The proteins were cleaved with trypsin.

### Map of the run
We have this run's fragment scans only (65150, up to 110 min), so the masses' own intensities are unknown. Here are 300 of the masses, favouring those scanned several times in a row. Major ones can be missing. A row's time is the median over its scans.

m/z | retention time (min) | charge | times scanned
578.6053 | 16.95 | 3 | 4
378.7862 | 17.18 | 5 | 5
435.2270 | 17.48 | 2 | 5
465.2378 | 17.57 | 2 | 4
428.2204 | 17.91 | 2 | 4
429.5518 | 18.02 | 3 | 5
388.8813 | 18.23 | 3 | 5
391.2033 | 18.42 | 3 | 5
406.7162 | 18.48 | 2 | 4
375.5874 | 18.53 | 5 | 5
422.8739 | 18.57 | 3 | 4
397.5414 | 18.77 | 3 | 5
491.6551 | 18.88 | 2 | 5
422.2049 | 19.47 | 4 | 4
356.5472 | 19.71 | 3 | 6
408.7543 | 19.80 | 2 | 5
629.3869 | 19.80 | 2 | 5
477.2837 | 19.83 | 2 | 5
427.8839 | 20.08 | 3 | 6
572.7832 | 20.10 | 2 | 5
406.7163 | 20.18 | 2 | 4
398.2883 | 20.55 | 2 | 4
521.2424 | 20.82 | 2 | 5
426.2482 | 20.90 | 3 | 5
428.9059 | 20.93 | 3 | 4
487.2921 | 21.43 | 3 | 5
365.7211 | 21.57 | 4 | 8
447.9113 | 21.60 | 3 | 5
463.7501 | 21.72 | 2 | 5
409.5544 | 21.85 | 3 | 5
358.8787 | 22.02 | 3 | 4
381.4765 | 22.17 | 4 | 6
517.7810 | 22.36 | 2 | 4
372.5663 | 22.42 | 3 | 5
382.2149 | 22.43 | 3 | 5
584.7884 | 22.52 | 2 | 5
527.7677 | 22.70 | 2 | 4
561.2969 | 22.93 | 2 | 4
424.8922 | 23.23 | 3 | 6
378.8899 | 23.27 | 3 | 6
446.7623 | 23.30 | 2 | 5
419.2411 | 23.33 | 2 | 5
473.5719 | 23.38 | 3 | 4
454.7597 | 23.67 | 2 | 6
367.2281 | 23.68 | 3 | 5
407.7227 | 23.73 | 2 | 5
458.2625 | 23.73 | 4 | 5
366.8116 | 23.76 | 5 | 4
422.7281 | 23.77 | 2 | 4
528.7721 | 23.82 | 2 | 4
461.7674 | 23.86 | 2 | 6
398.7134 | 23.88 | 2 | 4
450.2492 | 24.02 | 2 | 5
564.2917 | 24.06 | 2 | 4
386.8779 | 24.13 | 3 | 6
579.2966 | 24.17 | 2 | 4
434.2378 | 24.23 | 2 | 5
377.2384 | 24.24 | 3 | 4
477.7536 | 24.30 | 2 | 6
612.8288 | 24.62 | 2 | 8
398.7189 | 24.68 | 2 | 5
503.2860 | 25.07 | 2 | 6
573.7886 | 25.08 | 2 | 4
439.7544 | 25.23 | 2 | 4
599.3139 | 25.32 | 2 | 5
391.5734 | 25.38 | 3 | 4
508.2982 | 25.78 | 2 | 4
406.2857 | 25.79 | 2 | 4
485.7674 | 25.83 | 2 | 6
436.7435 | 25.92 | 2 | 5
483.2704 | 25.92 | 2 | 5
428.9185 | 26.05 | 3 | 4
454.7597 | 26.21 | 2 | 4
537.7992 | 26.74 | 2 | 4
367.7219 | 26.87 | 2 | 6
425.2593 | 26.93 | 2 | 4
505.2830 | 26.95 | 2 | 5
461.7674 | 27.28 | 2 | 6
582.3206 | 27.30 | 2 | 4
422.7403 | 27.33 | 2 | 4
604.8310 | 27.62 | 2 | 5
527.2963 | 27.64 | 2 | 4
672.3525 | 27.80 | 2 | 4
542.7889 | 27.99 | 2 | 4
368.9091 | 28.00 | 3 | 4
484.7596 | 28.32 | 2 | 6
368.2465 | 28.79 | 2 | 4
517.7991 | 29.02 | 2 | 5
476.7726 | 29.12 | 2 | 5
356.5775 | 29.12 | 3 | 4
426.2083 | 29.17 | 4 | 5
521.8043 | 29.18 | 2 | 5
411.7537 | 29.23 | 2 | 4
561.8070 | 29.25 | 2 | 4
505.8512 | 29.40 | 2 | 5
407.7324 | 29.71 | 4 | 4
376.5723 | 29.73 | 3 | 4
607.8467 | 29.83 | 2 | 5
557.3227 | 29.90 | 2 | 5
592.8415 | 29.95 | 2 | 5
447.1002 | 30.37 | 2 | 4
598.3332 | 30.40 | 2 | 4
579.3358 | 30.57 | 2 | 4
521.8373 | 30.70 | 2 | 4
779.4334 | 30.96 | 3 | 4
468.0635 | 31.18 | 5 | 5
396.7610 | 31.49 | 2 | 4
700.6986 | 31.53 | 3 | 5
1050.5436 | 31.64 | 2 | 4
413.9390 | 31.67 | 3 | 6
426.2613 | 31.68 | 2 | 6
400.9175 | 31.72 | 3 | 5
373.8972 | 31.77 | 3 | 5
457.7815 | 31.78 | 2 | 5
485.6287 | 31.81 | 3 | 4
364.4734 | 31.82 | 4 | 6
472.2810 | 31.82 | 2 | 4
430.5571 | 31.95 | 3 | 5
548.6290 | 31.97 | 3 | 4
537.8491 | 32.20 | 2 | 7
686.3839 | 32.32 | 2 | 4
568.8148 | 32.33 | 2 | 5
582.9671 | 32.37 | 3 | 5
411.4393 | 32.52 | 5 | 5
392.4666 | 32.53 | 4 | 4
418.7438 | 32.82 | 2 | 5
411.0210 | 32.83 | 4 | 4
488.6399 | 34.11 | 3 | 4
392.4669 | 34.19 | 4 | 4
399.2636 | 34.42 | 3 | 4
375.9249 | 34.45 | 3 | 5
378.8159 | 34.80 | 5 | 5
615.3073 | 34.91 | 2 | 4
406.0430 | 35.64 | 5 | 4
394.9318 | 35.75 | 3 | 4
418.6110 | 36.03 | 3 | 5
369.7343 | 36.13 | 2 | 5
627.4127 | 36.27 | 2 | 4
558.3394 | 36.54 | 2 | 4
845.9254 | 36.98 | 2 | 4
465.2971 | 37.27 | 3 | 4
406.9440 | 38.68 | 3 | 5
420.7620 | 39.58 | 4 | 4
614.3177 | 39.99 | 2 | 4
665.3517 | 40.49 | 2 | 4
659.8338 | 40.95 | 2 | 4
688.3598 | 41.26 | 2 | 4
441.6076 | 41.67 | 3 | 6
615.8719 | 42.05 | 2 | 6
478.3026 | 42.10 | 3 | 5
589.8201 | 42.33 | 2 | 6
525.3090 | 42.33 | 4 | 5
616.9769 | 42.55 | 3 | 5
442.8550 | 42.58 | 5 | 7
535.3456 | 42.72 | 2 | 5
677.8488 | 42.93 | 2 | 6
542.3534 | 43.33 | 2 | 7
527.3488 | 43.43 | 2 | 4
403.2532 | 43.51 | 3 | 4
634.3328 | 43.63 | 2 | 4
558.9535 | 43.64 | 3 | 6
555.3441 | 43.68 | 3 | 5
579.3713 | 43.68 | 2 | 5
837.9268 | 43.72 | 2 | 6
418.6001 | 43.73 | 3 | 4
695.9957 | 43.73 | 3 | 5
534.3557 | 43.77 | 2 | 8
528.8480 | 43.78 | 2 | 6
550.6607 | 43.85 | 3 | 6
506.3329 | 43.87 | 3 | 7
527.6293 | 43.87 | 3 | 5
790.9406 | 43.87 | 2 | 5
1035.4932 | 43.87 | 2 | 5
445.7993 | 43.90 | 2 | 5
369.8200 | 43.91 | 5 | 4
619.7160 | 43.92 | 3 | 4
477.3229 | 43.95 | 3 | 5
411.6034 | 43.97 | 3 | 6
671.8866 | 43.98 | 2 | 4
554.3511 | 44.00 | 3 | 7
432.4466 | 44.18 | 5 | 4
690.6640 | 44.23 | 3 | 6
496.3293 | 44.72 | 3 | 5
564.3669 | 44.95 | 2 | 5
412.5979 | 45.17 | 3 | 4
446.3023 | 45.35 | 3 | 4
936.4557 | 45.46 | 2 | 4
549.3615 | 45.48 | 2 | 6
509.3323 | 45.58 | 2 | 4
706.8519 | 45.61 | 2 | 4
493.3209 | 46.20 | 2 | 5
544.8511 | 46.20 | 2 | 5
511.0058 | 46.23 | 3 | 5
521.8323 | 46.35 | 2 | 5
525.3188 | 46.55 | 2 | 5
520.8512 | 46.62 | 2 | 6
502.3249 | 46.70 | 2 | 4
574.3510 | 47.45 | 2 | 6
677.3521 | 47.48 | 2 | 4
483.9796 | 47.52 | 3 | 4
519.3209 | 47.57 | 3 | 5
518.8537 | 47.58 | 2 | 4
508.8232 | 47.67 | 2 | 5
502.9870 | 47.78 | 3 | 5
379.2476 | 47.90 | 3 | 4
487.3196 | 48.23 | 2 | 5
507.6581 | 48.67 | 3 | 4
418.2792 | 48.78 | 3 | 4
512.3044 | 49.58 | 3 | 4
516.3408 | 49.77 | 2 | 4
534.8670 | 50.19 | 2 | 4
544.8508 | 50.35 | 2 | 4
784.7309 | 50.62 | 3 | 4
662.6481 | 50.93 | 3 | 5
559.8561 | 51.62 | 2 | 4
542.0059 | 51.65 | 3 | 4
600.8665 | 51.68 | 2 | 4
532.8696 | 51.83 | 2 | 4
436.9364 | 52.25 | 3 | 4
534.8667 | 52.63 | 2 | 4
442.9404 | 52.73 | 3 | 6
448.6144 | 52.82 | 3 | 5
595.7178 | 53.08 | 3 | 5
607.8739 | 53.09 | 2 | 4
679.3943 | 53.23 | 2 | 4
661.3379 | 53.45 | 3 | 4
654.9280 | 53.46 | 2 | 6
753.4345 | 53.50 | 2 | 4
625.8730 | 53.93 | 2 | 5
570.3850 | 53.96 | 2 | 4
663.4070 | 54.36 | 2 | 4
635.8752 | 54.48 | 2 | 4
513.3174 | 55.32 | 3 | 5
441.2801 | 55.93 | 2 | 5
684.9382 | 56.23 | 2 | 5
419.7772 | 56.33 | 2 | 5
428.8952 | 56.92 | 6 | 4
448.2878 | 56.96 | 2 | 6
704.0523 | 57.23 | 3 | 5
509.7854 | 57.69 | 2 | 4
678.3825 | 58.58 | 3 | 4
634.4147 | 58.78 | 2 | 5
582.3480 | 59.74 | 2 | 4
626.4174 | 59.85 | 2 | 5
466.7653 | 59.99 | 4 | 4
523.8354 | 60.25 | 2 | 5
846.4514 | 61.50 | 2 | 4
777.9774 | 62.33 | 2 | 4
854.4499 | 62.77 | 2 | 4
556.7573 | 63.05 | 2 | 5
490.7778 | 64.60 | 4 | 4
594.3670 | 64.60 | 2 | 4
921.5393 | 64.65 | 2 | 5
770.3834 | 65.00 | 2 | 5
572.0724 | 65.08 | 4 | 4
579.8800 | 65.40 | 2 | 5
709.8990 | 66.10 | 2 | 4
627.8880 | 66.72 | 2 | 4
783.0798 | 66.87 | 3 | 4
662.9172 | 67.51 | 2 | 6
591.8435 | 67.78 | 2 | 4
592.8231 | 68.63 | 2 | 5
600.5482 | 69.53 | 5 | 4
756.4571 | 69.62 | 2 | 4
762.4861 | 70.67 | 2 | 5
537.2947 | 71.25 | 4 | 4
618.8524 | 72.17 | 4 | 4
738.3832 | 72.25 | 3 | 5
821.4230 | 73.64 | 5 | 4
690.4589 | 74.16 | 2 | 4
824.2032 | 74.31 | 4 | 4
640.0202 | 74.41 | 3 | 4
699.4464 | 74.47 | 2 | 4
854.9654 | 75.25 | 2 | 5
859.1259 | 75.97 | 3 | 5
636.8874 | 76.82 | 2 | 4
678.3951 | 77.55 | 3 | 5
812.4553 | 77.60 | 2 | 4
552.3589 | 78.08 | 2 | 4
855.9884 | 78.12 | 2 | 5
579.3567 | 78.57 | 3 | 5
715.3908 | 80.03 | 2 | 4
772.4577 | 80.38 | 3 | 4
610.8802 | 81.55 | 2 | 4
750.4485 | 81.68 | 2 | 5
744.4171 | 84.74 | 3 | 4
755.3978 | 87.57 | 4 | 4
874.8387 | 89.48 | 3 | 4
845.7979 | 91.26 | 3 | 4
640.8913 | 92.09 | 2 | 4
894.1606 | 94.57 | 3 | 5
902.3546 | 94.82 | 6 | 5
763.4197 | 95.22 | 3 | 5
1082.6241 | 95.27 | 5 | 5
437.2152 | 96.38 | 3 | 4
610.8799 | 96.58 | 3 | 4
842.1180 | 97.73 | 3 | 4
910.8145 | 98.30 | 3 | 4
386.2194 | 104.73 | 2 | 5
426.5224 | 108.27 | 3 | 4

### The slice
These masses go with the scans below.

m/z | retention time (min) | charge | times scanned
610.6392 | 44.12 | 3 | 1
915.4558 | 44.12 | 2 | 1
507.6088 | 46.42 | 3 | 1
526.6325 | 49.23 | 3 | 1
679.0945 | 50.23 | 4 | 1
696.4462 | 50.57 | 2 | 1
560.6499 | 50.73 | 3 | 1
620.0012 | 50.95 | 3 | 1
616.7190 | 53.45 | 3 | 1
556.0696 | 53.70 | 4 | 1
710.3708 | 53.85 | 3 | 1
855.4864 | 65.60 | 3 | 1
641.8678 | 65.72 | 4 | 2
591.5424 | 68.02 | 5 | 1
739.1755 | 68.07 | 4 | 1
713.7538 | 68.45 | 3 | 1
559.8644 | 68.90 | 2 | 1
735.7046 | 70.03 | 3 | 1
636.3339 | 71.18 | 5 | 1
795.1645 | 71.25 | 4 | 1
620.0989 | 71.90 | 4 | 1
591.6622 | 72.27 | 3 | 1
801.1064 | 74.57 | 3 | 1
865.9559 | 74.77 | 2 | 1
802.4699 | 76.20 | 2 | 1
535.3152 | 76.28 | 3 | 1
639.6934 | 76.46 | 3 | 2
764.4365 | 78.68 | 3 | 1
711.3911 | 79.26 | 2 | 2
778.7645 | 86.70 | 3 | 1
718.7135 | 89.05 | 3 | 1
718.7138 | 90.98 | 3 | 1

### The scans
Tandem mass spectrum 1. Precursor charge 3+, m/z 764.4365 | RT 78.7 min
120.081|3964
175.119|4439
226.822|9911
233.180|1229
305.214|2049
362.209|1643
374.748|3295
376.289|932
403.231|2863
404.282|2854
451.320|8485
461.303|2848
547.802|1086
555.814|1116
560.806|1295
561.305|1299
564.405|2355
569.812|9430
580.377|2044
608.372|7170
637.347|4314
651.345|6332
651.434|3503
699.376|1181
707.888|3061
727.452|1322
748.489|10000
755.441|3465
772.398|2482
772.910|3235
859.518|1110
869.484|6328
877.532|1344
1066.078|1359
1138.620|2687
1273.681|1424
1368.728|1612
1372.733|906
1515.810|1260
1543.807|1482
Call: (+304.21)-RFDSITNYLEPSIK(+304.21)
ID confidence: high
Lower-ranked matches: none
Peak annotations: 451.320 -> y1, 564.405 -> y2, 651.434 -> y3, 748.489 -> y4, 374.748 -> y4^2, 877.532 -> y5, 362.209 -> b3^2, 1138.620 -> b7, 569.812 -> b7^2, 651.345 -> b8^2, 707.888 -> b9^2, 1543.807 -> b10, 859.518 -> y5-18, 560.806 -> b7-18^2, 561.305 -> b7-17^2, 699.376 -> b9-17^2, 1515.810 -> a10, 120.081 -> imm(F), 305.214 -> cleaved tag

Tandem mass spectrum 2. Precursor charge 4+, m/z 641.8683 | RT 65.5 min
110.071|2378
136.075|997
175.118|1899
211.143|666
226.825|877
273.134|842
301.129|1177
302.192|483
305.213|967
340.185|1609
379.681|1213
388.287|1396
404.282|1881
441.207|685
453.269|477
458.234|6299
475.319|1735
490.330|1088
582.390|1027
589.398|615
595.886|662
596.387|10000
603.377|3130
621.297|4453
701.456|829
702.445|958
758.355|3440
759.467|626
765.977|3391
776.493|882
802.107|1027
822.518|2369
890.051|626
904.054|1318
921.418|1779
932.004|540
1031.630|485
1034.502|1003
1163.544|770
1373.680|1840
Call: (+304.21)-VAQVGK(+304.21)PLELYHYPADR
ID confidence: high
Lower-ranked matches: none
Peak annotations: 175.118 -> y1, 458.234 -> y4, 621.297 -> y5, 758.355 -> y6, 379.681 -> y6^2, 921.418 -> y7, 1034.502 -> y8, 1163.544 -> y9, 1373.680 -> y11, 932.004 -> y13^2, 404.282 -> b1, 475.319 -> b2, 603.377 -> b3, 702.445 -> b4, 759.467 -> b5, 596.387 -> b6^2, 701.456 -> b8^2, 765.977 -> b9^2, 822.518 -> b10^2, 904.054 -> b11^2, 441.207 -> y4-17, 211.143 -> PL internal, 273.134 -> YH-28 internal, 301.129 -> YH internal, 340.185 -> PLE internal, 453.269 -> PLEL internal, 490.330 -> GK(+304.21) internal, 589.398 -> VGK(+304.21) internal, 110.071 -> imm(H), 136.075 -> imm(Y), 305.213 -> cleaved tag

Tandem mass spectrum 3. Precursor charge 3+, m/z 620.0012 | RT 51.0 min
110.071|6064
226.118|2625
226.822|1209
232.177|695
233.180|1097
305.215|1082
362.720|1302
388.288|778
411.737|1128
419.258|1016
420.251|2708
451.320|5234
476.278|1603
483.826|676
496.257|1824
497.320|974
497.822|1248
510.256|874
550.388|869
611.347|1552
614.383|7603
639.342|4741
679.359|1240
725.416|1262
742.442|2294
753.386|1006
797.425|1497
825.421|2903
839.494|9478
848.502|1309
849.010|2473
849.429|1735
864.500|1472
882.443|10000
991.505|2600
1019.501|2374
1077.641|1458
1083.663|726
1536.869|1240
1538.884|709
Call: (+304.21)-NGYWGHPQYK(+304.21)
ID confidence: high
Lower-ranked matches: none
Peak annotations: 451.320 -> y1, 614.383 -> y2, 742.442 -> y3, 839.494 -> y4, 420.251 -> y4^2, 419.258 -> b1, 476.278 -> b2, 639.342 -> b3, 825.421 -> b4, 882.443 -> b5, 1019.501 -> b6, 510.256 -> b6^2, 725.416 -> y3-17, 411.737 -> y4-17^2, 611.347 -> a3, 797.425 -> a4, 991.505 -> a6, 226.118 -> PQ internal, 110.071 -> imm(H), 305.215 -> cleaved tag

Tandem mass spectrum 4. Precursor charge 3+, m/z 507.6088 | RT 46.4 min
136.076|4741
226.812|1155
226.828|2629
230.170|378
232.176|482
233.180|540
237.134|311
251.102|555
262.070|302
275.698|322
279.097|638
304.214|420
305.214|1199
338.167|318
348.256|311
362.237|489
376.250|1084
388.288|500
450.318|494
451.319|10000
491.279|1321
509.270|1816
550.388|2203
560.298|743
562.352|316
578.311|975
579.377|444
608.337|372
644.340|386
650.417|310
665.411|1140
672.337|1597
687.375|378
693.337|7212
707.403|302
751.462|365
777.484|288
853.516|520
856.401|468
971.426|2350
Call: (+304.21)-ADSDYDVK(+304.21)
ID confidence: high
Lower-ranked matches: none
Peak annotations: 451.319 -> y1, 550.388 -> y2, 275.698 -> y2^2, 665.411 -> y3, 376.250 -> b1, 491.279 -> b2, 578.311 -> b3, 693.337 -> b4, 856.401 -> b5, 971.426 -> b6, 560.298 -> b3-18, 348.256 -> a1, 251.102 -> DY-28 internal, 279.097 -> DY internal, 136.076 -> imm(Y), 305.214 -> cleaved tag

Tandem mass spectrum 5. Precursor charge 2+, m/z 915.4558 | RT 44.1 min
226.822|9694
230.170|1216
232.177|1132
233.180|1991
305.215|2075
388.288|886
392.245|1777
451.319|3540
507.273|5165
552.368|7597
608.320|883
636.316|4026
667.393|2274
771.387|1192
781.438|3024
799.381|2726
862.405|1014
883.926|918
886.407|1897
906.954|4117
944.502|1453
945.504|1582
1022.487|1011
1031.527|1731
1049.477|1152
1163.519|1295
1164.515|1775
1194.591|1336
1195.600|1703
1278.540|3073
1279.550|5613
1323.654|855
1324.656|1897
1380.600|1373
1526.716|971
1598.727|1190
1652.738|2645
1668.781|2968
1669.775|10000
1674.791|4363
Call: (+304.21)-SDEYSYNDTK(+304.21)
ID confidence: high
Lower-ranked matches: none
Peak annotations: 451.319 -> y1, 552.368 -> y2, 667.393 -> y3, 781.438 -> y4, 944.502 -> y5, 1031.527 -> y6, 1194.591 -> y7, 1323.654 -> y8, 392.245 -> b1, 507.273 -> b2, 636.316 -> b3, 799.381 -> b4, 886.407 -> b5, 1049.477 -> b6, 1163.519 -> b7, 1278.540 -> b8, 608.320 -> a3, 771.387 -> a4, 906.954 -> precursor-17^2, 305.215 -> cleaved tag, 945.504 -> y5 13C, 1164.515 -> b7 13C, 1195.600 -> y7 13C

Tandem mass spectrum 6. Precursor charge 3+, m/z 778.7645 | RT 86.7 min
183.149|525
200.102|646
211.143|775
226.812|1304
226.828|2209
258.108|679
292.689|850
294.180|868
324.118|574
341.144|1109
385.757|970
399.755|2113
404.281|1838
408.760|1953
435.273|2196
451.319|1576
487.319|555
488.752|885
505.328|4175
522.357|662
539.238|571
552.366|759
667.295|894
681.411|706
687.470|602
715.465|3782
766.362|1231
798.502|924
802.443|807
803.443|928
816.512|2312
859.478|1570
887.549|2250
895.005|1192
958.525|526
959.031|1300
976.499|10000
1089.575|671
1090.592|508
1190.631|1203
Call: (+304.21)-VTPLTAQETLPLVQC(+57.02)FGR
ID confidence: high
Lower-ranked matches: none
Peak annotations: 539.238 -> y4, 667.295 -> y5, 766.362 -> y6, 976.499 -> y8, 488.752 -> y8^2, 1089.575 -> y9, 1190.631 -> y10, 404.281 -> b1, 505.328 -> b2, 715.465 -> b4, 816.512 -> b5, 887.549 -> b6, 487.319 -> b2-18, 798.502 -> b5-18, 687.470 -> a4, 183.149 -> PL-28 internal, 200.102 -> AQ internal, 211.143 -> PL internal, 258.108 -> QE internal

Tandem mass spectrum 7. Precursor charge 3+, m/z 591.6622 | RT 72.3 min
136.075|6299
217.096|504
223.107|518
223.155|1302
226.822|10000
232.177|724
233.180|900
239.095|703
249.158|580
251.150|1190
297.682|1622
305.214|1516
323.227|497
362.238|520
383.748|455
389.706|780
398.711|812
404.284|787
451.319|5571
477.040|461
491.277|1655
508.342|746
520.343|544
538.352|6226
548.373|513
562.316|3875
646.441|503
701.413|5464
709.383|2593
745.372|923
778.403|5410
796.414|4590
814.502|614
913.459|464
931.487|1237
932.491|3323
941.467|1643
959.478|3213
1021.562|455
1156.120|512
Call: (+304.21)-GEAFSYIYSK(+304.21)
ID confidence: high
Lower-ranked matches: none
Peak annotations: 451.319 -> y1, 538.352 -> y2, 701.413 -> y3, 814.502 -> y4, 362.238 -> b1, 491.277 -> b2, 562.316 -> b3, 709.383 -> b4, 796.414 -> b5, 959.478 -> b6, 520.343 -> y2-18, 778.403 -> b5-18, 941.467 -> b6-18, 931.487 -> a6, 136.075 -> imm(Y), 305.214 -> cleaved tag

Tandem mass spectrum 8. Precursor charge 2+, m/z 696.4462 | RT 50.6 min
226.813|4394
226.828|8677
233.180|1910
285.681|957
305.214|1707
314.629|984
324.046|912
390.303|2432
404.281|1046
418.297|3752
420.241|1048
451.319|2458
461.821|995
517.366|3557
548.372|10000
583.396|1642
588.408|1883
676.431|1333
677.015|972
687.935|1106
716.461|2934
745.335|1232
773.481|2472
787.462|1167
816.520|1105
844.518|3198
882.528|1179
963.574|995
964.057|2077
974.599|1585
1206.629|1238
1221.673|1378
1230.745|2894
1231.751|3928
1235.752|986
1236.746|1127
Call: (+304.21)-IVAQGAPK(+304.21)
ID confidence: high
Lower-ranked matches: none
Peak annotations: 451.319 -> y1, 548.372 -> y2, 676.431 -> y4, 974.599 -> y7, 418.297 -> b1, 517.366 -> b2, 588.408 -> b3, 716.461 -> b4, 773.481 -> b5, 844.518 -> b6, 787.462 -> y5-17, 390.303 -> a1, 816.520 -> a6, 687.935 -> precursor-17^2, 305.214 -> cleaved tag

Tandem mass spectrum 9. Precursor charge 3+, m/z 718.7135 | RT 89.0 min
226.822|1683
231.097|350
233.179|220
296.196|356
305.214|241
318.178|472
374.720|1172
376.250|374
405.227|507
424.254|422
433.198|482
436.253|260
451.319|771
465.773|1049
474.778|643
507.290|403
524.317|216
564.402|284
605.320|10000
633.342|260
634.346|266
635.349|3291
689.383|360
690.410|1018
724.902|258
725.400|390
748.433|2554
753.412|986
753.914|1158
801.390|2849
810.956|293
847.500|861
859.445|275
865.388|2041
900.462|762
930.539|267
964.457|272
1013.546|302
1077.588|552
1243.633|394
Call: (+304.21)-MAQLVTELVPTM(+15.99)DMVR
ID confidence: fairly high
Lower-ranked matches: none
Peak annotations: 405.227 -> y3, 865.388 -> y7, 433.198 -> y7^2, 964.457 -> y8, 436.253 -> b1, 507.290 -> b2, 635.349 -> b3, 748.433 -> b4, 847.500 -> b5, 1077.588 -> b7, 801.390 -> y7-64, 900.462 -> y8-64, 1013.546 -> y9-64, 1243.633 -> y11-64, 930.539 -> b6-18, 305.214 -> cleaved tag

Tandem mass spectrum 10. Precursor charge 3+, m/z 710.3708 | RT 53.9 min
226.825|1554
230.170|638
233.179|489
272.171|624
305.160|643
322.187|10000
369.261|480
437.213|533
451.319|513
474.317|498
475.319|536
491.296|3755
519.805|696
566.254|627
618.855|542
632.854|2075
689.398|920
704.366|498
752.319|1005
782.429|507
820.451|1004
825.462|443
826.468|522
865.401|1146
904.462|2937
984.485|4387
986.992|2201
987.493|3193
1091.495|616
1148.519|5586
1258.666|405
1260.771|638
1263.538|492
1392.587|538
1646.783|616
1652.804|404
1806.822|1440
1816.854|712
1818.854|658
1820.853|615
Call: (+304.21)-K(+304.21)EDGPEIGEEDFR
ID confidence: high
Lower-ranked matches: none
Peak annotations: 322.187 -> y2, 437.213 -> y3, 566.254 -> y4, 752.319 -> y6, 865.401 -> y7, 1091.495 -> y9, 1148.519 -> y10, 1263.538 -> y11, 1392.587 -> y12, 369.261 -> b1^2, 491.296 -> b3^2, 519.805 -> b4^2, 632.854 -> b6^2, 689.398 -> b7^2, 782.429 -> b9^2, 904.462 -> b11^2, 305.160 -> y2-17, 704.366 -> precursor-18^3

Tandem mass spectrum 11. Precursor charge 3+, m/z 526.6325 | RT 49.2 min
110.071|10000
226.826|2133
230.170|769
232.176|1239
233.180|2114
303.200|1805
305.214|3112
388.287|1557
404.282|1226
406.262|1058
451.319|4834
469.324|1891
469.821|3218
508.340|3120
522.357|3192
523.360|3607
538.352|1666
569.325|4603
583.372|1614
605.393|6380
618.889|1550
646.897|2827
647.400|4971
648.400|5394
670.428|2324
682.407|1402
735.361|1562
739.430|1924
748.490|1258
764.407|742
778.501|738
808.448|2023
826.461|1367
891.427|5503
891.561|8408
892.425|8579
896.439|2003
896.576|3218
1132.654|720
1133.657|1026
Call: (+304.21)-TYIGSM(+15.99)PGK(+304.21)
ID confidence: high
Lower-ranked matches: none
Peak annotations: 451.319 -> y1, 508.340 -> y2, 605.393 -> y3, 303.200 -> y3^2, 406.262 -> b1, 569.325 -> b2, 682.407 -> b3, 739.430 -> b4, 826.461 -> b5, 808.448 -> b5-18, 305.214 -> cleaved tag

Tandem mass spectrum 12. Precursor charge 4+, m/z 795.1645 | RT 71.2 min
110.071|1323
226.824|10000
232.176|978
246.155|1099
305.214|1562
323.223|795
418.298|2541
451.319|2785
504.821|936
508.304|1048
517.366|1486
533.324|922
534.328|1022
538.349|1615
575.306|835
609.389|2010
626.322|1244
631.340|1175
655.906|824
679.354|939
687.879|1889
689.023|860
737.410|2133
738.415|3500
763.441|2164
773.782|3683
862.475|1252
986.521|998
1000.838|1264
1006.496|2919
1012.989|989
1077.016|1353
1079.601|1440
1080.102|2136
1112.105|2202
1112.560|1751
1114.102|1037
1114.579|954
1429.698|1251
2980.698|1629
Call: (+304.21)-K(+304.21)YDMDLVVC(+57.02)GHHQDFWSK(+304.21)
ID confidence: high
Lower-ranked matches: none
Peak annotations: 451.319 -> y1, 538.349 -> y2, 986.521 -> y5, 1114.579 -> y6, 626.322 -> y7^2, 508.304 -> b3^2, 631.340 -> b5^2, 687.879 -> b6^2, 737.410 -> b7^2, 110.071 -> imm(H), 305.214 -> cleaved tag

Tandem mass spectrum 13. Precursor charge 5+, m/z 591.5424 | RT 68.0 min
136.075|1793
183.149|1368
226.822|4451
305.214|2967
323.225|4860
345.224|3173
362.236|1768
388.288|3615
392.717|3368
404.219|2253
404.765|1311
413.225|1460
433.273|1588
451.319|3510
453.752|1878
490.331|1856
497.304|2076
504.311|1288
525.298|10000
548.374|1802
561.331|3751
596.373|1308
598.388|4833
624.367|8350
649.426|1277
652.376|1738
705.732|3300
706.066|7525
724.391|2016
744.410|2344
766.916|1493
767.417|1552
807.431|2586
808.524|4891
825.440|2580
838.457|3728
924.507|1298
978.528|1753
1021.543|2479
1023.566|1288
Call: (+304.21)-QAGYTVVTTSSEQGK(+304.21)PLFK(+304.21)
ID confidence: high
Lower-ranked matches: none
Peak annotations: 451.319 -> y1, 598.388 -> y2, 808.524 -> y4, 404.765 -> y4^2, 649.426 -> y6^2, 433.273 -> b1, 504.311 -> b2, 561.331 -> b3, 724.391 -> b4, 825.440 -> b5, 924.507 -> b6, 1023.566 -> b7, 807.431 -> b5-18, 136.075 -> imm(Y), 305.214 -> cleaved tag

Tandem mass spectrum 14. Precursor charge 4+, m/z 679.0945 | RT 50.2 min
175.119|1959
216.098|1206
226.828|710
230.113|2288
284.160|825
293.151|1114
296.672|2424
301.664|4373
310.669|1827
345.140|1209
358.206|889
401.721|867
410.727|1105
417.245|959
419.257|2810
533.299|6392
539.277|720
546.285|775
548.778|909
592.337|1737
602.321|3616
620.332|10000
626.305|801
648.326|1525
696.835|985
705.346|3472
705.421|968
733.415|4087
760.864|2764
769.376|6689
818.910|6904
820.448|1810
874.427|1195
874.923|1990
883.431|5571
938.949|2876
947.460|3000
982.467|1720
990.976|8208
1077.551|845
Call: (+304.21)-NNSLSQEVQNAQHQREELER
ID confidence: high
Lower-ranked matches: none
Peak annotations: 175.119 -> y1, 417.245 -> y3, 546.285 -> y4, 548.778 -> y8^2, 648.326 -> y10^2, 705.346 -> y11^2, 769.376 -> y12^2, 818.910 -> y13^2, 883.431 -> y14^2, 947.460 -> y15^2, 990.976 -> y16^2, 419.257 -> b1, 533.299 -> b2, 620.332 -> b3, 733.415 -> b4, 820.448 -> b5, 1077.551 -> b7, 696.835 -> y11-17^2, 760.864 -> y12-17^2, 874.427 -> y14-18^2, 874.923 -> y14-17^2, 938.949 -> y15-17^2, 982.467 -> y16-17^2, 602.321 -> b3-18, 592.337 -> a3, 705.421 -> a4, 216.098 -> SQ internal, 345.140 -> SQE internal

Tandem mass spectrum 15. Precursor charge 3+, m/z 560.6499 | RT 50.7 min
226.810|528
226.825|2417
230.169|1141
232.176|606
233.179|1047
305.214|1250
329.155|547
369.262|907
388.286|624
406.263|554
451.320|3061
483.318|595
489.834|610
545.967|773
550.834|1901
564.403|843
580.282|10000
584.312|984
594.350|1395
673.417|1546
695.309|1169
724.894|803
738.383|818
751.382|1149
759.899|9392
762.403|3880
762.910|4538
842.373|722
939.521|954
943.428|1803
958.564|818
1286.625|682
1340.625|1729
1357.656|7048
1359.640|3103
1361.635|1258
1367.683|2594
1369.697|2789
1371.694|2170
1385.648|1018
Call: (+304.21)-K(+304.21)TFDSFNGR
ID confidence: high
Lower-ranked matches: none
Peak annotations: 580.282 -> y5, 695.309 -> y6, 842.373 -> y7, 943.428 -> y8, 369.262 -> b1^2, 550.834 -> b4^2, 594.350 -> b5^2, 329.155 -> y3-17, 305.214 -> cleaved tag

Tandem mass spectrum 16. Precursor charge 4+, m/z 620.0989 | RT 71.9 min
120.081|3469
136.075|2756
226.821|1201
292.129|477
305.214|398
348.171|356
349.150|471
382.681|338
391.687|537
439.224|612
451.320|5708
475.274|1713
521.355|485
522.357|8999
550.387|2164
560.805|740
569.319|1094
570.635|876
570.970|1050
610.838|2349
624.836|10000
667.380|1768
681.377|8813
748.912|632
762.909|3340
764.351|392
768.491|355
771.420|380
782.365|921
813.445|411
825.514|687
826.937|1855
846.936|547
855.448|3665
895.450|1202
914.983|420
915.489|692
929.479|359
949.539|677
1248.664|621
Call: (+304.21)-RYPLDNGQLYQGFVAK(+304.21)
ID confidence: high
Lower-ranked matches: none
Peak annotations: 451.320 -> y1, 522.357 -> y2, 768.491 -> y4, 825.514 -> y5, 949.539 -> b5, 475.274 -> b5^2, 560.805 -> b7^2, 1248.664 -> b8, 624.836 -> b8^2, 681.377 -> b9^2, 762.909 -> b10^2, 826.937 -> b11^2, 855.448 -> b12^2, 846.936 -> b12-17^2, 292.129 -> YQ internal, 349.150 -> YQG internal, 120.081 -> imm(F), 136.075 -> imm(Y), 305.214 -> cleaved tag

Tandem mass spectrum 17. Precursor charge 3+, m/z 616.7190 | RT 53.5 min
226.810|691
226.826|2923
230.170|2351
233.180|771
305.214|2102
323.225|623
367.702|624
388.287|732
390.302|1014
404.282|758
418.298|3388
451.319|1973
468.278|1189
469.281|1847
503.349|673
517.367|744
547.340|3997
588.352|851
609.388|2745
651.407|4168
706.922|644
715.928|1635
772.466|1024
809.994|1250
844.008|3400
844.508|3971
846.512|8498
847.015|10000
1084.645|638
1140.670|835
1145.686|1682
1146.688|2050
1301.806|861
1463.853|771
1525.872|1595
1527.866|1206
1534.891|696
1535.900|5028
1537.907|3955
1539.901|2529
Call: (+304.21)-LEPYK(+304.21)GTK(+304.21)
ID confidence: medium
Lower-ranked matches: none
Peak annotations: 451.319 -> y1, 609.388 -> y3, 1301.806 -> y6, 651.407 -> y6^2, 715.928 -> y7^2, 418.298 -> b1, 547.340 -> b2, 706.922 -> y7-18^2, 390.302 -> a1, 305.214 -> cleaved tag

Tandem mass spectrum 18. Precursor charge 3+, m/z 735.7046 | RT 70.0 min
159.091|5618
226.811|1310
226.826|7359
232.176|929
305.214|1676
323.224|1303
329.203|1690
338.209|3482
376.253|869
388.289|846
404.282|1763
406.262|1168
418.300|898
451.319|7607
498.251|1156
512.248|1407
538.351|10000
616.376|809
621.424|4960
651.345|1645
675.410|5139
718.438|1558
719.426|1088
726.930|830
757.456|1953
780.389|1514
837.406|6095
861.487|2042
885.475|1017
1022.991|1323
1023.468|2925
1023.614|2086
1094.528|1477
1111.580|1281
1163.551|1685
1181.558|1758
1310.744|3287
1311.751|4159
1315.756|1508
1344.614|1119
Call: (+304.21)-TMNEGWASYWHSK(+304.21)
ID confidence: high
Lower-ranked matches: none
Peak annotations: 451.319 -> y1, 538.351 -> y2, 675.410 -> y3, 338.209 -> y3^2, 861.487 -> y4, 1111.580 -> y6, 406.262 -> b1, 651.345 -> b3, 780.389 -> b4, 837.406 -> b5, 1094.528 -> b7, 1181.558 -> b8, 1344.614 -> b9, 329.203 -> y3-18^2, 1163.551 -> b8-18, 159.091 -> imm(W), 305.214 -> cleaved tag

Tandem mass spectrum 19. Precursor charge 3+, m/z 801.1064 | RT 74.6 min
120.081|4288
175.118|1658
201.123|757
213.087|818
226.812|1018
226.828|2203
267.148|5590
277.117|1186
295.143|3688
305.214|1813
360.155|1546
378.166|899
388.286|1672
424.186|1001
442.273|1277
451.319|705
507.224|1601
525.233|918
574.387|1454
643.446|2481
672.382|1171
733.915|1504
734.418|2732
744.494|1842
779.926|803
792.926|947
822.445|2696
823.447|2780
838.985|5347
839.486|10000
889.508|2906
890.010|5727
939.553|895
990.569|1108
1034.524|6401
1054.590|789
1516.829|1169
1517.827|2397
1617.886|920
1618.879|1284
Call: FFETVTPIK(+304.21)PDATFVTQR
ID confidence: high
Lower-ranked matches: none
Peak annotations: 175.118 -> y1, 822.445 -> y7, 1034.524 -> y9, 733.915 -> y10^2, 838.985 -> y12^2, 889.508 -> y13^2, 295.143 -> b2, 424.186 -> b3, 525.233 -> b4, 507.224 -> b4-18, 267.148 -> a2, 201.123 -> TV internal, 213.087 -> PD internal, 277.117 -> FE internal, 360.155 -> FET-18 internal, 378.166 -> FET internal, 643.446 -> PIK(+304.21) internal, 744.494 -> TPIK(+304.21) internal, 120.081 -> imm(F), 305.214 -> cleaved tag, 823.447 -> y7 13C, 839.486 -> y12^2 13C, 890.010 -> y13^2 13C

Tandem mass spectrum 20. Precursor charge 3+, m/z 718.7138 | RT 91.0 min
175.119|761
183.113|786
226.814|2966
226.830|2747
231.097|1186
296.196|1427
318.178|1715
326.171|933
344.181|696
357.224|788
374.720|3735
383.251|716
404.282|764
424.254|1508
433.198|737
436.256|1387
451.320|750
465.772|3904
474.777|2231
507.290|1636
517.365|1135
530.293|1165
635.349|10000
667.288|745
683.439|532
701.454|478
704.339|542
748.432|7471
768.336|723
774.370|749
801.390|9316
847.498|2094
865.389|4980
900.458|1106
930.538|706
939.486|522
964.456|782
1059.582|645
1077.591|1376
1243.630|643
Same precursor as scan 9, but 2 min later. A modification may sit on another residue here, which would move the fragments between the two sites. Shared peaks include scan 9's b2, b3, b4, b5, b7, y7, y7^2 and y8.
Call: (+304.21)-MAQLVTELVPTMDM(+15.99)VR
ID confidence: medium
Lower-ranked matches: (+304.21)-MAQLVTELVPTM(+15.99)DMVR (very low)
The doubt is over which residue is modified.
Peak annotations, assuming the first: 175.119 -> y1, 667.288 -> y5, 768.336 -> y6, 865.389 -> y7, 433.198 -> y7^2, 964.456 -> y8, 436.256 -> b1, 507.290 -> b2, 635.349 -> b3, 748.432 -> b4, 847.498 -> b5, 1077.591 -> b7, 357.224 -> y3-64, 704.339 -> y6-64, 801.390 -> y7-64, 900.458 -> y8-64, 1243.630 -> y11-64, 930.538 -> b6-18, 1059.582 -> b7-18, 231.097 -> TE internal, 326.171 -> TEL-18 internal, 344.181 -> TEL internal

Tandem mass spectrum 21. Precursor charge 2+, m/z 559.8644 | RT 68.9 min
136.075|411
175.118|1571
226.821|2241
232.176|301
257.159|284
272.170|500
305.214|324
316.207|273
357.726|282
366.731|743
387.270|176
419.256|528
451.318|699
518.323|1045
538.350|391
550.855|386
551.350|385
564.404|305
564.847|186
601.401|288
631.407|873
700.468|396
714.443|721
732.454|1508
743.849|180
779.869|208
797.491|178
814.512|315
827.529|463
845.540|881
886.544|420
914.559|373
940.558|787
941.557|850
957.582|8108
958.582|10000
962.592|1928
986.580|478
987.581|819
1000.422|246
Call: (+304.21)-NVLTLVR
ID confidence: high
Lower-ranked matches: none
Peak annotations: 175.118 -> y1, 387.270 -> y3, 601.401 -> y5, 700.468 -> y6, 419.256 -> b1, 518.323 -> b2, 631.407 -> b3, 732.454 -> b4, 845.540 -> b5, 257.159 -> y2-17, 714.443 -> b4-18, 827.529 -> b5-18, 550.855 -> precursor-18^2, 551.350 -> precursor-17^2, 305.214 -> cleaved tag

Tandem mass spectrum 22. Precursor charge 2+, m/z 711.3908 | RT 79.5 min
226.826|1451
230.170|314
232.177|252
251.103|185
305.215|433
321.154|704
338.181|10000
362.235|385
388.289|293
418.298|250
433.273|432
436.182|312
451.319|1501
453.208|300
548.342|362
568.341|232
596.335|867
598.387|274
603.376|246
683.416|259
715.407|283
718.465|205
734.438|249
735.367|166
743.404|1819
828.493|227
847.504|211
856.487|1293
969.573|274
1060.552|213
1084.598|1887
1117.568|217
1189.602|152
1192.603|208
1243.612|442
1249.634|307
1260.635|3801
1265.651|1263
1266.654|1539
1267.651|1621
Call: (+304.21)-GAYFLIDYR
ID confidence: high
Lower-ranked matches: none
Peak annotations: 338.181 -> y2, 453.208 -> y3, 1060.552 -> y8, 362.235 -> b1, 433.273 -> b2, 596.335 -> b3, 743.404 -> b4, 856.487 -> b5, 969.573 -> b6, 1084.598 -> b7, 321.154 -> y2-17, 436.182 -> y3-17, 568.341 -> a3, 715.407 -> a4, 828.493 -> a5, 305.215 -> cleaved tag

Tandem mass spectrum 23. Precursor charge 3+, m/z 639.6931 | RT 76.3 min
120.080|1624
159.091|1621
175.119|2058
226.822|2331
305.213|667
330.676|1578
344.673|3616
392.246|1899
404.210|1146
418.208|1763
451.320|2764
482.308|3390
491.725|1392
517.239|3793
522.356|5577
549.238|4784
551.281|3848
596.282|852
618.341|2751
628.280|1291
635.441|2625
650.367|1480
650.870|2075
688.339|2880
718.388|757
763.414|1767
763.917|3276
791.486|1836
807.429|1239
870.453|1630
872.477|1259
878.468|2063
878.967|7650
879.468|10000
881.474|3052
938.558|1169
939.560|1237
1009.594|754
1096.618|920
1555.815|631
Call: (+304.21)-SPEWSAFGIRPPLR
ID confidence: fairly high
Lower-ranked matches: none
Peak annotations: 175.119 -> y1, 482.308 -> y4, 650.367 -> y11^2, 763.414 -> y13^2, 392.246 -> b1, 618.341 -> b3, 718.388 -> b10^2, 791.486 -> y7-17, 938.558 -> y8-17, 1009.594 -> y9-17, 1096.618 -> y10-17, 120.080 -> imm(F), 159.091 -> imm(W), 305.213 -> cleaved tag, 650.870 -> y11^2 13C, 939.560 -> y8-17 13C

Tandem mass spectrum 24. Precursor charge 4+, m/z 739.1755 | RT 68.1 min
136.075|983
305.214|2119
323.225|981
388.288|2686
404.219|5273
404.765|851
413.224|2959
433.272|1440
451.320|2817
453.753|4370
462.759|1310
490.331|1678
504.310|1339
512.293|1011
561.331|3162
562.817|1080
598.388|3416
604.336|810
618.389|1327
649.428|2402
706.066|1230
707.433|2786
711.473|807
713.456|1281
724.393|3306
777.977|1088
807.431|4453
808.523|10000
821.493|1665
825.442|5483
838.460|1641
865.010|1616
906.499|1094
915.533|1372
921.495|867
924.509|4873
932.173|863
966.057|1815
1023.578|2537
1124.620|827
The same neutral mass as scan 13, in a different charge state and at about the same time. Shared peaks include scan 13's b5, b6, b7, y1, y2, y4, y4^2 and y6^2.
Call: (+304.21)-QAGYTVVTTSSEQGK(+304.21)PLFK(+304.21)
ID confidence: high
Lower-ranked matches: none
Peak annotations: 451.320 -> y1, 598.388 -> y2, 711.473 -> y3, 808.523 -> y4, 404.765 -> y4^2, 649.428 -> y6^2, 713.456 -> y7^2, 777.977 -> y8^2, 821.493 -> y9^2, 865.010 -> y10^2, 915.533 -> y11^2, 966.057 -> y12^2, 433.272 -> b1, 504.310 -> b2, 561.331 -> b3, 724.393 -> b4, 825.442 -> b5, 924.509 -> b6, 1023.578 -> b7, 1124.620 -> b8, 807.431 -> b5-18, 906.499 -> b6-18, 490.331 -> GK(+304.21) internal, 618.389 -> QGK(+304.21) internal, 136.075 -> imm(Y), 305.214 -> cleaved tag

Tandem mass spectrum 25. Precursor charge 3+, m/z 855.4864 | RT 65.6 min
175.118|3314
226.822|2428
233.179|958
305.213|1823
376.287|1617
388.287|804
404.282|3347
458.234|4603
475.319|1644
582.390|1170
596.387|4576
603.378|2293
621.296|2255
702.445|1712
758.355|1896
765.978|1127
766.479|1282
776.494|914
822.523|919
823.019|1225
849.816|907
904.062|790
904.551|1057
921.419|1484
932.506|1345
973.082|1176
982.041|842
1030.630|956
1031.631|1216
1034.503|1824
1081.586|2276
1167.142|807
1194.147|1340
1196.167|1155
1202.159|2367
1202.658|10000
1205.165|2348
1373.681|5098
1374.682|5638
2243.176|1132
The same neutral mass as scan 2, at another charge and at about the same time. The peaks in common include that scan's b10^2, y1, y4, y5, y6, y7, y8 and y11.
Call: (+304.21)-VAQVGK(+304.21)PLELYHYPADR
ID confidence: high
Lower-ranked matches: none
Peak annotations: 175.118 -> y1, 458.234 -> y4, 621.296 -> y5, 758.355 -> y6, 921.419 -> y7, 1034.503 -> y8, 1373.681 -> y11, 404.282 -> b1, 475.319 -> b2, 603.378 -> b3, 702.445 -> b4, 596.387 -> b6^2, 765.978 -> b9^2, 822.523 -> b10^2, 376.287 -> a1, 849.816 -> precursor-17^3, 305.213 -> cleaved tag, 766.479 -> b9^2 13C, 823.019 -> b10^2 13C, 1374.682 -> y11 13C

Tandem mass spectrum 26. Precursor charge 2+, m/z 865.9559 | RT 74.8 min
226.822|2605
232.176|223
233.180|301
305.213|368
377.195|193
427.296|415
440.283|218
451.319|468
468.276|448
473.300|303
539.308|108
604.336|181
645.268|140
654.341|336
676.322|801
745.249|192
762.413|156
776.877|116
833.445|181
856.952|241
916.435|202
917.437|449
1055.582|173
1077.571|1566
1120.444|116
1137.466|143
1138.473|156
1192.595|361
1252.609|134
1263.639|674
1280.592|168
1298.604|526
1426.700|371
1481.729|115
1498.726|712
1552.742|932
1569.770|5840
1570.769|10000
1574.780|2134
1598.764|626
Call: (+304.21)-YFGEAGFGM(+15.99)K(+304.21)
ID confidence: low
Lower-ranked matches: none
Peak annotations: 451.319 -> y1, 1263.639 -> y9, 468.276 -> b1, 1280.592 -> b9, 440.283 -> a1, 856.952 -> precursor-18^2, 305.213 -> cleaved tag

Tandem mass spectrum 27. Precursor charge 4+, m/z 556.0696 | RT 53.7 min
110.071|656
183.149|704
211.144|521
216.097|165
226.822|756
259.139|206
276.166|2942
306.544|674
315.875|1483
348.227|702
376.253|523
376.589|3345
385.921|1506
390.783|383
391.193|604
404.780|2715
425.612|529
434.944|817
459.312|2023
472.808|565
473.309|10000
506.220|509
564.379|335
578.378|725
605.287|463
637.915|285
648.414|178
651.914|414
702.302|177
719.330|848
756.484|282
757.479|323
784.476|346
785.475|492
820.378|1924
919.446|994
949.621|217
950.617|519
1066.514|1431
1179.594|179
Call: (+304.21)-AK(+304.21)HPLFVTNVDDTR
ID confidence: high
Lower-ranked matches: none
Peak annotations: 276.166 -> y2, 391.193 -> y3, 506.220 -> y4, 605.287 -> y5, 719.330 -> y6, 820.378 -> y7, 919.446 -> y8, 1066.514 -> y9, 1179.594 -> y10, 376.253 -> b1, 404.780 -> b2^2, 473.309 -> b3^2, 315.875 -> b3^3, 348.227 -> b4^3, 578.378 -> b5^2, 385.921 -> b5^3, 651.914 -> b6^2, 434.944 -> b6^3, 259.139 -> y2-17, 702.302 -> y6-17, 183.149 -> PL-28 internal, 211.144 -> PL internal, 216.097 -> TN internal, 110.071 -> imm(H)

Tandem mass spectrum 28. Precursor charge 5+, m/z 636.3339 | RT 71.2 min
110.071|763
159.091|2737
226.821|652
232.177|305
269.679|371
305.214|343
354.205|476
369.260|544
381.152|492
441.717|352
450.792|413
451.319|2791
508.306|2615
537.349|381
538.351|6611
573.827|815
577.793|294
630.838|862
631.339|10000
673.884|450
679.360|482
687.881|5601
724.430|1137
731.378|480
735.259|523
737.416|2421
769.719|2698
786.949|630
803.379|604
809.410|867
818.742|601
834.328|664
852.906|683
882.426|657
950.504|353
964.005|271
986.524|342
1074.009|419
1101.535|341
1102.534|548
Same neutral mass as scan 12, at another charge and at about the same time. The peaks in common include that scan's b3^2, b5^2, b6^2, b7^2, y1, y2 and y5.
Call: (+304.21)-K(+304.21)YDMDLVVC(+57.02)GHHQDFWSK(+304.21)
ID confidence: high
Lower-ranked matches: none
Peak annotations: 451.319 -> y1, 538.351 -> y2, 269.679 -> y2^2, 724.430 -> y3, 986.524 -> y5, 803.379 -> y10^2, 852.906 -> y11^2, 369.260 -> b1^2, 450.792 -> b2^2, 508.306 -> b3^2, 573.827 -> b4^2, 631.339 -> b5^2, 687.881 -> b6^2, 737.416 -> b7^2, 786.949 -> b8^2, 964.005 -> b11^2, 731.378 -> b13^3, 769.719 -> b14^3, 818.742 -> b15^3, 354.205 -> y3-17^2, 381.152 -> HQD internal, 110.071 -> imm(H), 159.091 -> imm(W), 305.214 -> cleaved tag

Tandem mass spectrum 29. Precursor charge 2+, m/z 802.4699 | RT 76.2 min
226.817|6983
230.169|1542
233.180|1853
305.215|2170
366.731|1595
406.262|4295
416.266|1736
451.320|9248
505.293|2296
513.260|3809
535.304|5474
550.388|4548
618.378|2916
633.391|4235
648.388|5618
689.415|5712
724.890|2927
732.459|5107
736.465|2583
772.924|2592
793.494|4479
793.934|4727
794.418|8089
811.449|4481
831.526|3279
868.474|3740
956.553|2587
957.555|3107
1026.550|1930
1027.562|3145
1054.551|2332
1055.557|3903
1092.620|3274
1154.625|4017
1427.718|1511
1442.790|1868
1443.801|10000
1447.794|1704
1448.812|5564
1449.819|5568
Call: (+304.21)-TELYGWVK(+304.21)
ID confidence: high
Lower-ranked matches: none
Peak annotations: 451.320 -> y1, 550.388 -> y2, 736.465 -> y3, 793.494 -> y4, 956.553 -> y5, 406.262 -> b1, 535.304 -> b2, 648.388 -> b3, 811.449 -> b4, 868.474 -> b5, 1054.551 -> b6, 305.215 -> cleaved tag, 957.555 -> y5 13C

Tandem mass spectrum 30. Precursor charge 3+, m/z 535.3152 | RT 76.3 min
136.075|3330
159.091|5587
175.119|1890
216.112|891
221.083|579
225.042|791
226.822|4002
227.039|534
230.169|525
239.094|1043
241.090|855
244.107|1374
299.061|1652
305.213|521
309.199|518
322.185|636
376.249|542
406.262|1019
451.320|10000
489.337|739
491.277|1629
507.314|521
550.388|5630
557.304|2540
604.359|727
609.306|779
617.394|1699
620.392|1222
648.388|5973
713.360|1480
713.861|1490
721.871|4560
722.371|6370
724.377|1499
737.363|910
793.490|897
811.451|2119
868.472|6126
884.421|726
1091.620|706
Same neutral mass as scan 29, in a different charge state and at about the same time. Recurring here: scan 29's b1, b3, b4, b5, y1, y2 and y4.
Call: (+304.21)-TELYGWVK(+304.21)
ID confidence: high
Lower-ranked matches: none
Peak annotations: 451.320 -> y1, 550.388 -> y2, 793.490 -> y4, 406.262 -> b1, 648.388 -> b3, 811.451 -> b4, 868.472 -> b5, 507.314 -> a2, 620.392 -> a3, 216.112 -> GW-28 internal, 244.107 -> GW internal, 136.075 -> imm(Y), 159.091 -> imm(W), 305.213 -> cleaved tag

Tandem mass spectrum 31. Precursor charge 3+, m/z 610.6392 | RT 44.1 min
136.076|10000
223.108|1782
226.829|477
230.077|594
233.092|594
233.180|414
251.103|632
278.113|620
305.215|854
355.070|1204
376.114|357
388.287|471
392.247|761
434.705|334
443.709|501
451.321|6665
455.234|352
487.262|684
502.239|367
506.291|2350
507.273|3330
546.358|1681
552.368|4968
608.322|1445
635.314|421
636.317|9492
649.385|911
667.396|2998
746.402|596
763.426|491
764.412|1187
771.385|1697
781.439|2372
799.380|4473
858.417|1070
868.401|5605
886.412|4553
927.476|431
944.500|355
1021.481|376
The same neutral mass as scan 5, in a different charge state and at about the same time. Shared peaks include scan 5's b3, b4, b5, y1, y2, y3, y4 and y5.
Call: (+304.21)-SDEYSYNDTK(+304.21)
ID confidence: high
Lower-ranked matches: none
Peak annotations: 451.321 -> y1, 552.368 -> y2, 667.396 -> y3, 781.439 -> y4, 944.500 -> y5, 392.247 -> b1, 507.273 -> b2, 636.317 -> b3, 799.380 -> b4, 886.412 -> b5, 649.385 -> y3-18, 763.426 -> y4-18, 764.412 -> y4-17, 927.476 -> y5-17, 868.401 -> b5-18, 608.322 -> a3, 771.385 -> a4, 858.417 -> a5, 223.108 -> YS-28 internal, 230.077 -> ND internal, 233.092 -> YS-18 internal, 251.103 -> YS internal, 278.113 -> YN internal, 136.076 -> imm(Y), 305.215 -> cleaved tag

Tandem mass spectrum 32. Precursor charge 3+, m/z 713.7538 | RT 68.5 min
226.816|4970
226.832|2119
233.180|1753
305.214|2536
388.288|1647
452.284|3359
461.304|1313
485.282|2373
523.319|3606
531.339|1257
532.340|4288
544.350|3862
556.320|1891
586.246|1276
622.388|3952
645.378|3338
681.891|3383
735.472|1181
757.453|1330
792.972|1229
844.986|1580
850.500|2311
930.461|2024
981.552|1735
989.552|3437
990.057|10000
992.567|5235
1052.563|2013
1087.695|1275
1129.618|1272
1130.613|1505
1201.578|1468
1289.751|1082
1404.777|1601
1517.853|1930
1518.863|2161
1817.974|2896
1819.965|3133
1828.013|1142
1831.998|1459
Call: (+304.21)-FAVIDSDVK(+304.21)APNVR
ID confidence: high
Lower-ranked matches: none
Peak annotations: 485.282 -> y4, 556.320 -> y5, 1087.695 -> y7, 544.350 -> y7^2, 1289.751 -> y9, 645.378 -> y9^2, 1404.777 -> y10, 1517.853 -> y11, 452.284 -> b1, 523.319 -> b2, 622.388 -> b3, 735.472 -> b4, 850.500 -> b5, 1052.563 -> b7, 305.214 -> cleaved tag, 1518.863 -> y11 13C

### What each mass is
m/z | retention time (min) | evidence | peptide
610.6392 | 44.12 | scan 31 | (+304.21)-SDEYSYNDTK(+304.21)
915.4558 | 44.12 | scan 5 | (+304.21)-SDEYSYNDTK(+304.21)
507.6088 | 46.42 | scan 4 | (+304.21)-ADSDYDVK(+304.21)
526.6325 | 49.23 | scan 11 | (+304.21)-TYIGSM(+15.99)PGK(+304.21)
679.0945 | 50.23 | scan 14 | (+304.21)-NNSLSQEVQNAQHQREELER
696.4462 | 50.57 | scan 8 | (+304.21)-IVAQGAPK(+304.21)
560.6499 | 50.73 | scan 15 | (+304.21)-K(+304.21)TFDSFNGR
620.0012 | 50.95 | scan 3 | (+304.21)-NGYWGHPQYK(+304.21)
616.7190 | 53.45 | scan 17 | (+304.21)-LEPYK(+304.21)GTK(+304.21) (uncertain)
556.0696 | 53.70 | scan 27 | (+304.21)-AK(+304.21)HPLFVTNVDDTR
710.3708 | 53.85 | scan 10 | (+304.21)-K(+304.21)EDGPEIGEEDFR
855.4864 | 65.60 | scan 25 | (+304.21)-VAQVGK(+304.21)PLELYHYPADR
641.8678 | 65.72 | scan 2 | (+304.21)-VAQVGK(+304.21)PLELYHYPADR
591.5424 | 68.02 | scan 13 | (+304.21)-QAGYTVVTTSSEQGK(+304.21)PLFK(+304.21)
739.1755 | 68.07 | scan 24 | (+304.21)-QAGYTVVTTSSEQGK(+304.21)PLFK(+304.21)
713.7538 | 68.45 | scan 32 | (+304.21)-FAVIDSDVK(+304.21)APNVR
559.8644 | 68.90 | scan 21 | (+304.21)-NVLTLVR
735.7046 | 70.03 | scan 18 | (+304.21)-TMNEGWASYWHSK(+304.21)
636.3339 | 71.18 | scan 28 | (+304.21)-K(+304.21)YDMDLVVC(+57.02)GHHQDFWSK(+304.21)
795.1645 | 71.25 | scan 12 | (+304.21)-K(+304.21)YDMDLVVC(+57.02)GHHQDFWSK(+304.21)
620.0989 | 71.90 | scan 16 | (+304.21)-RYPLDNGQLYQGFVAK(+304.21)
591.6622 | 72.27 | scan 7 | (+304.21)-GEAFSYIYSK(+304.21)
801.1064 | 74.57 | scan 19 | FFETVTPIK(+304.21)PDATFVTQR
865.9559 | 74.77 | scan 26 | (+304.21)-YFGEAGFGM(+15.99)K(+304.21) (uncertain)
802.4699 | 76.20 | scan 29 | (+304.21)-TELYGWVK(+304.21)
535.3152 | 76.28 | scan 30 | (+304.21)-TELYGWVK(+304.21)
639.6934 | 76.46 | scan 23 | (+304.21)-SPEWSAFGIRPPLR
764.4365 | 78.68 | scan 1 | (+304.21)-RFDSITNYLEPSIK(+304.21)
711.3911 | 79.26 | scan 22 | (+304.21)-GAYFLIDYR
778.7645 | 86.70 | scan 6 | (+304.21)-VTPLTAQETLPLVQC(+57.02)FGR
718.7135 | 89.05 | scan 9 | (+304.21)-MAQLVTELVPTM(+15.99)DMVR
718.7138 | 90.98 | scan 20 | (+304.21)-MAQLVTELVPTMDM(+15.99)VR (site uncertain)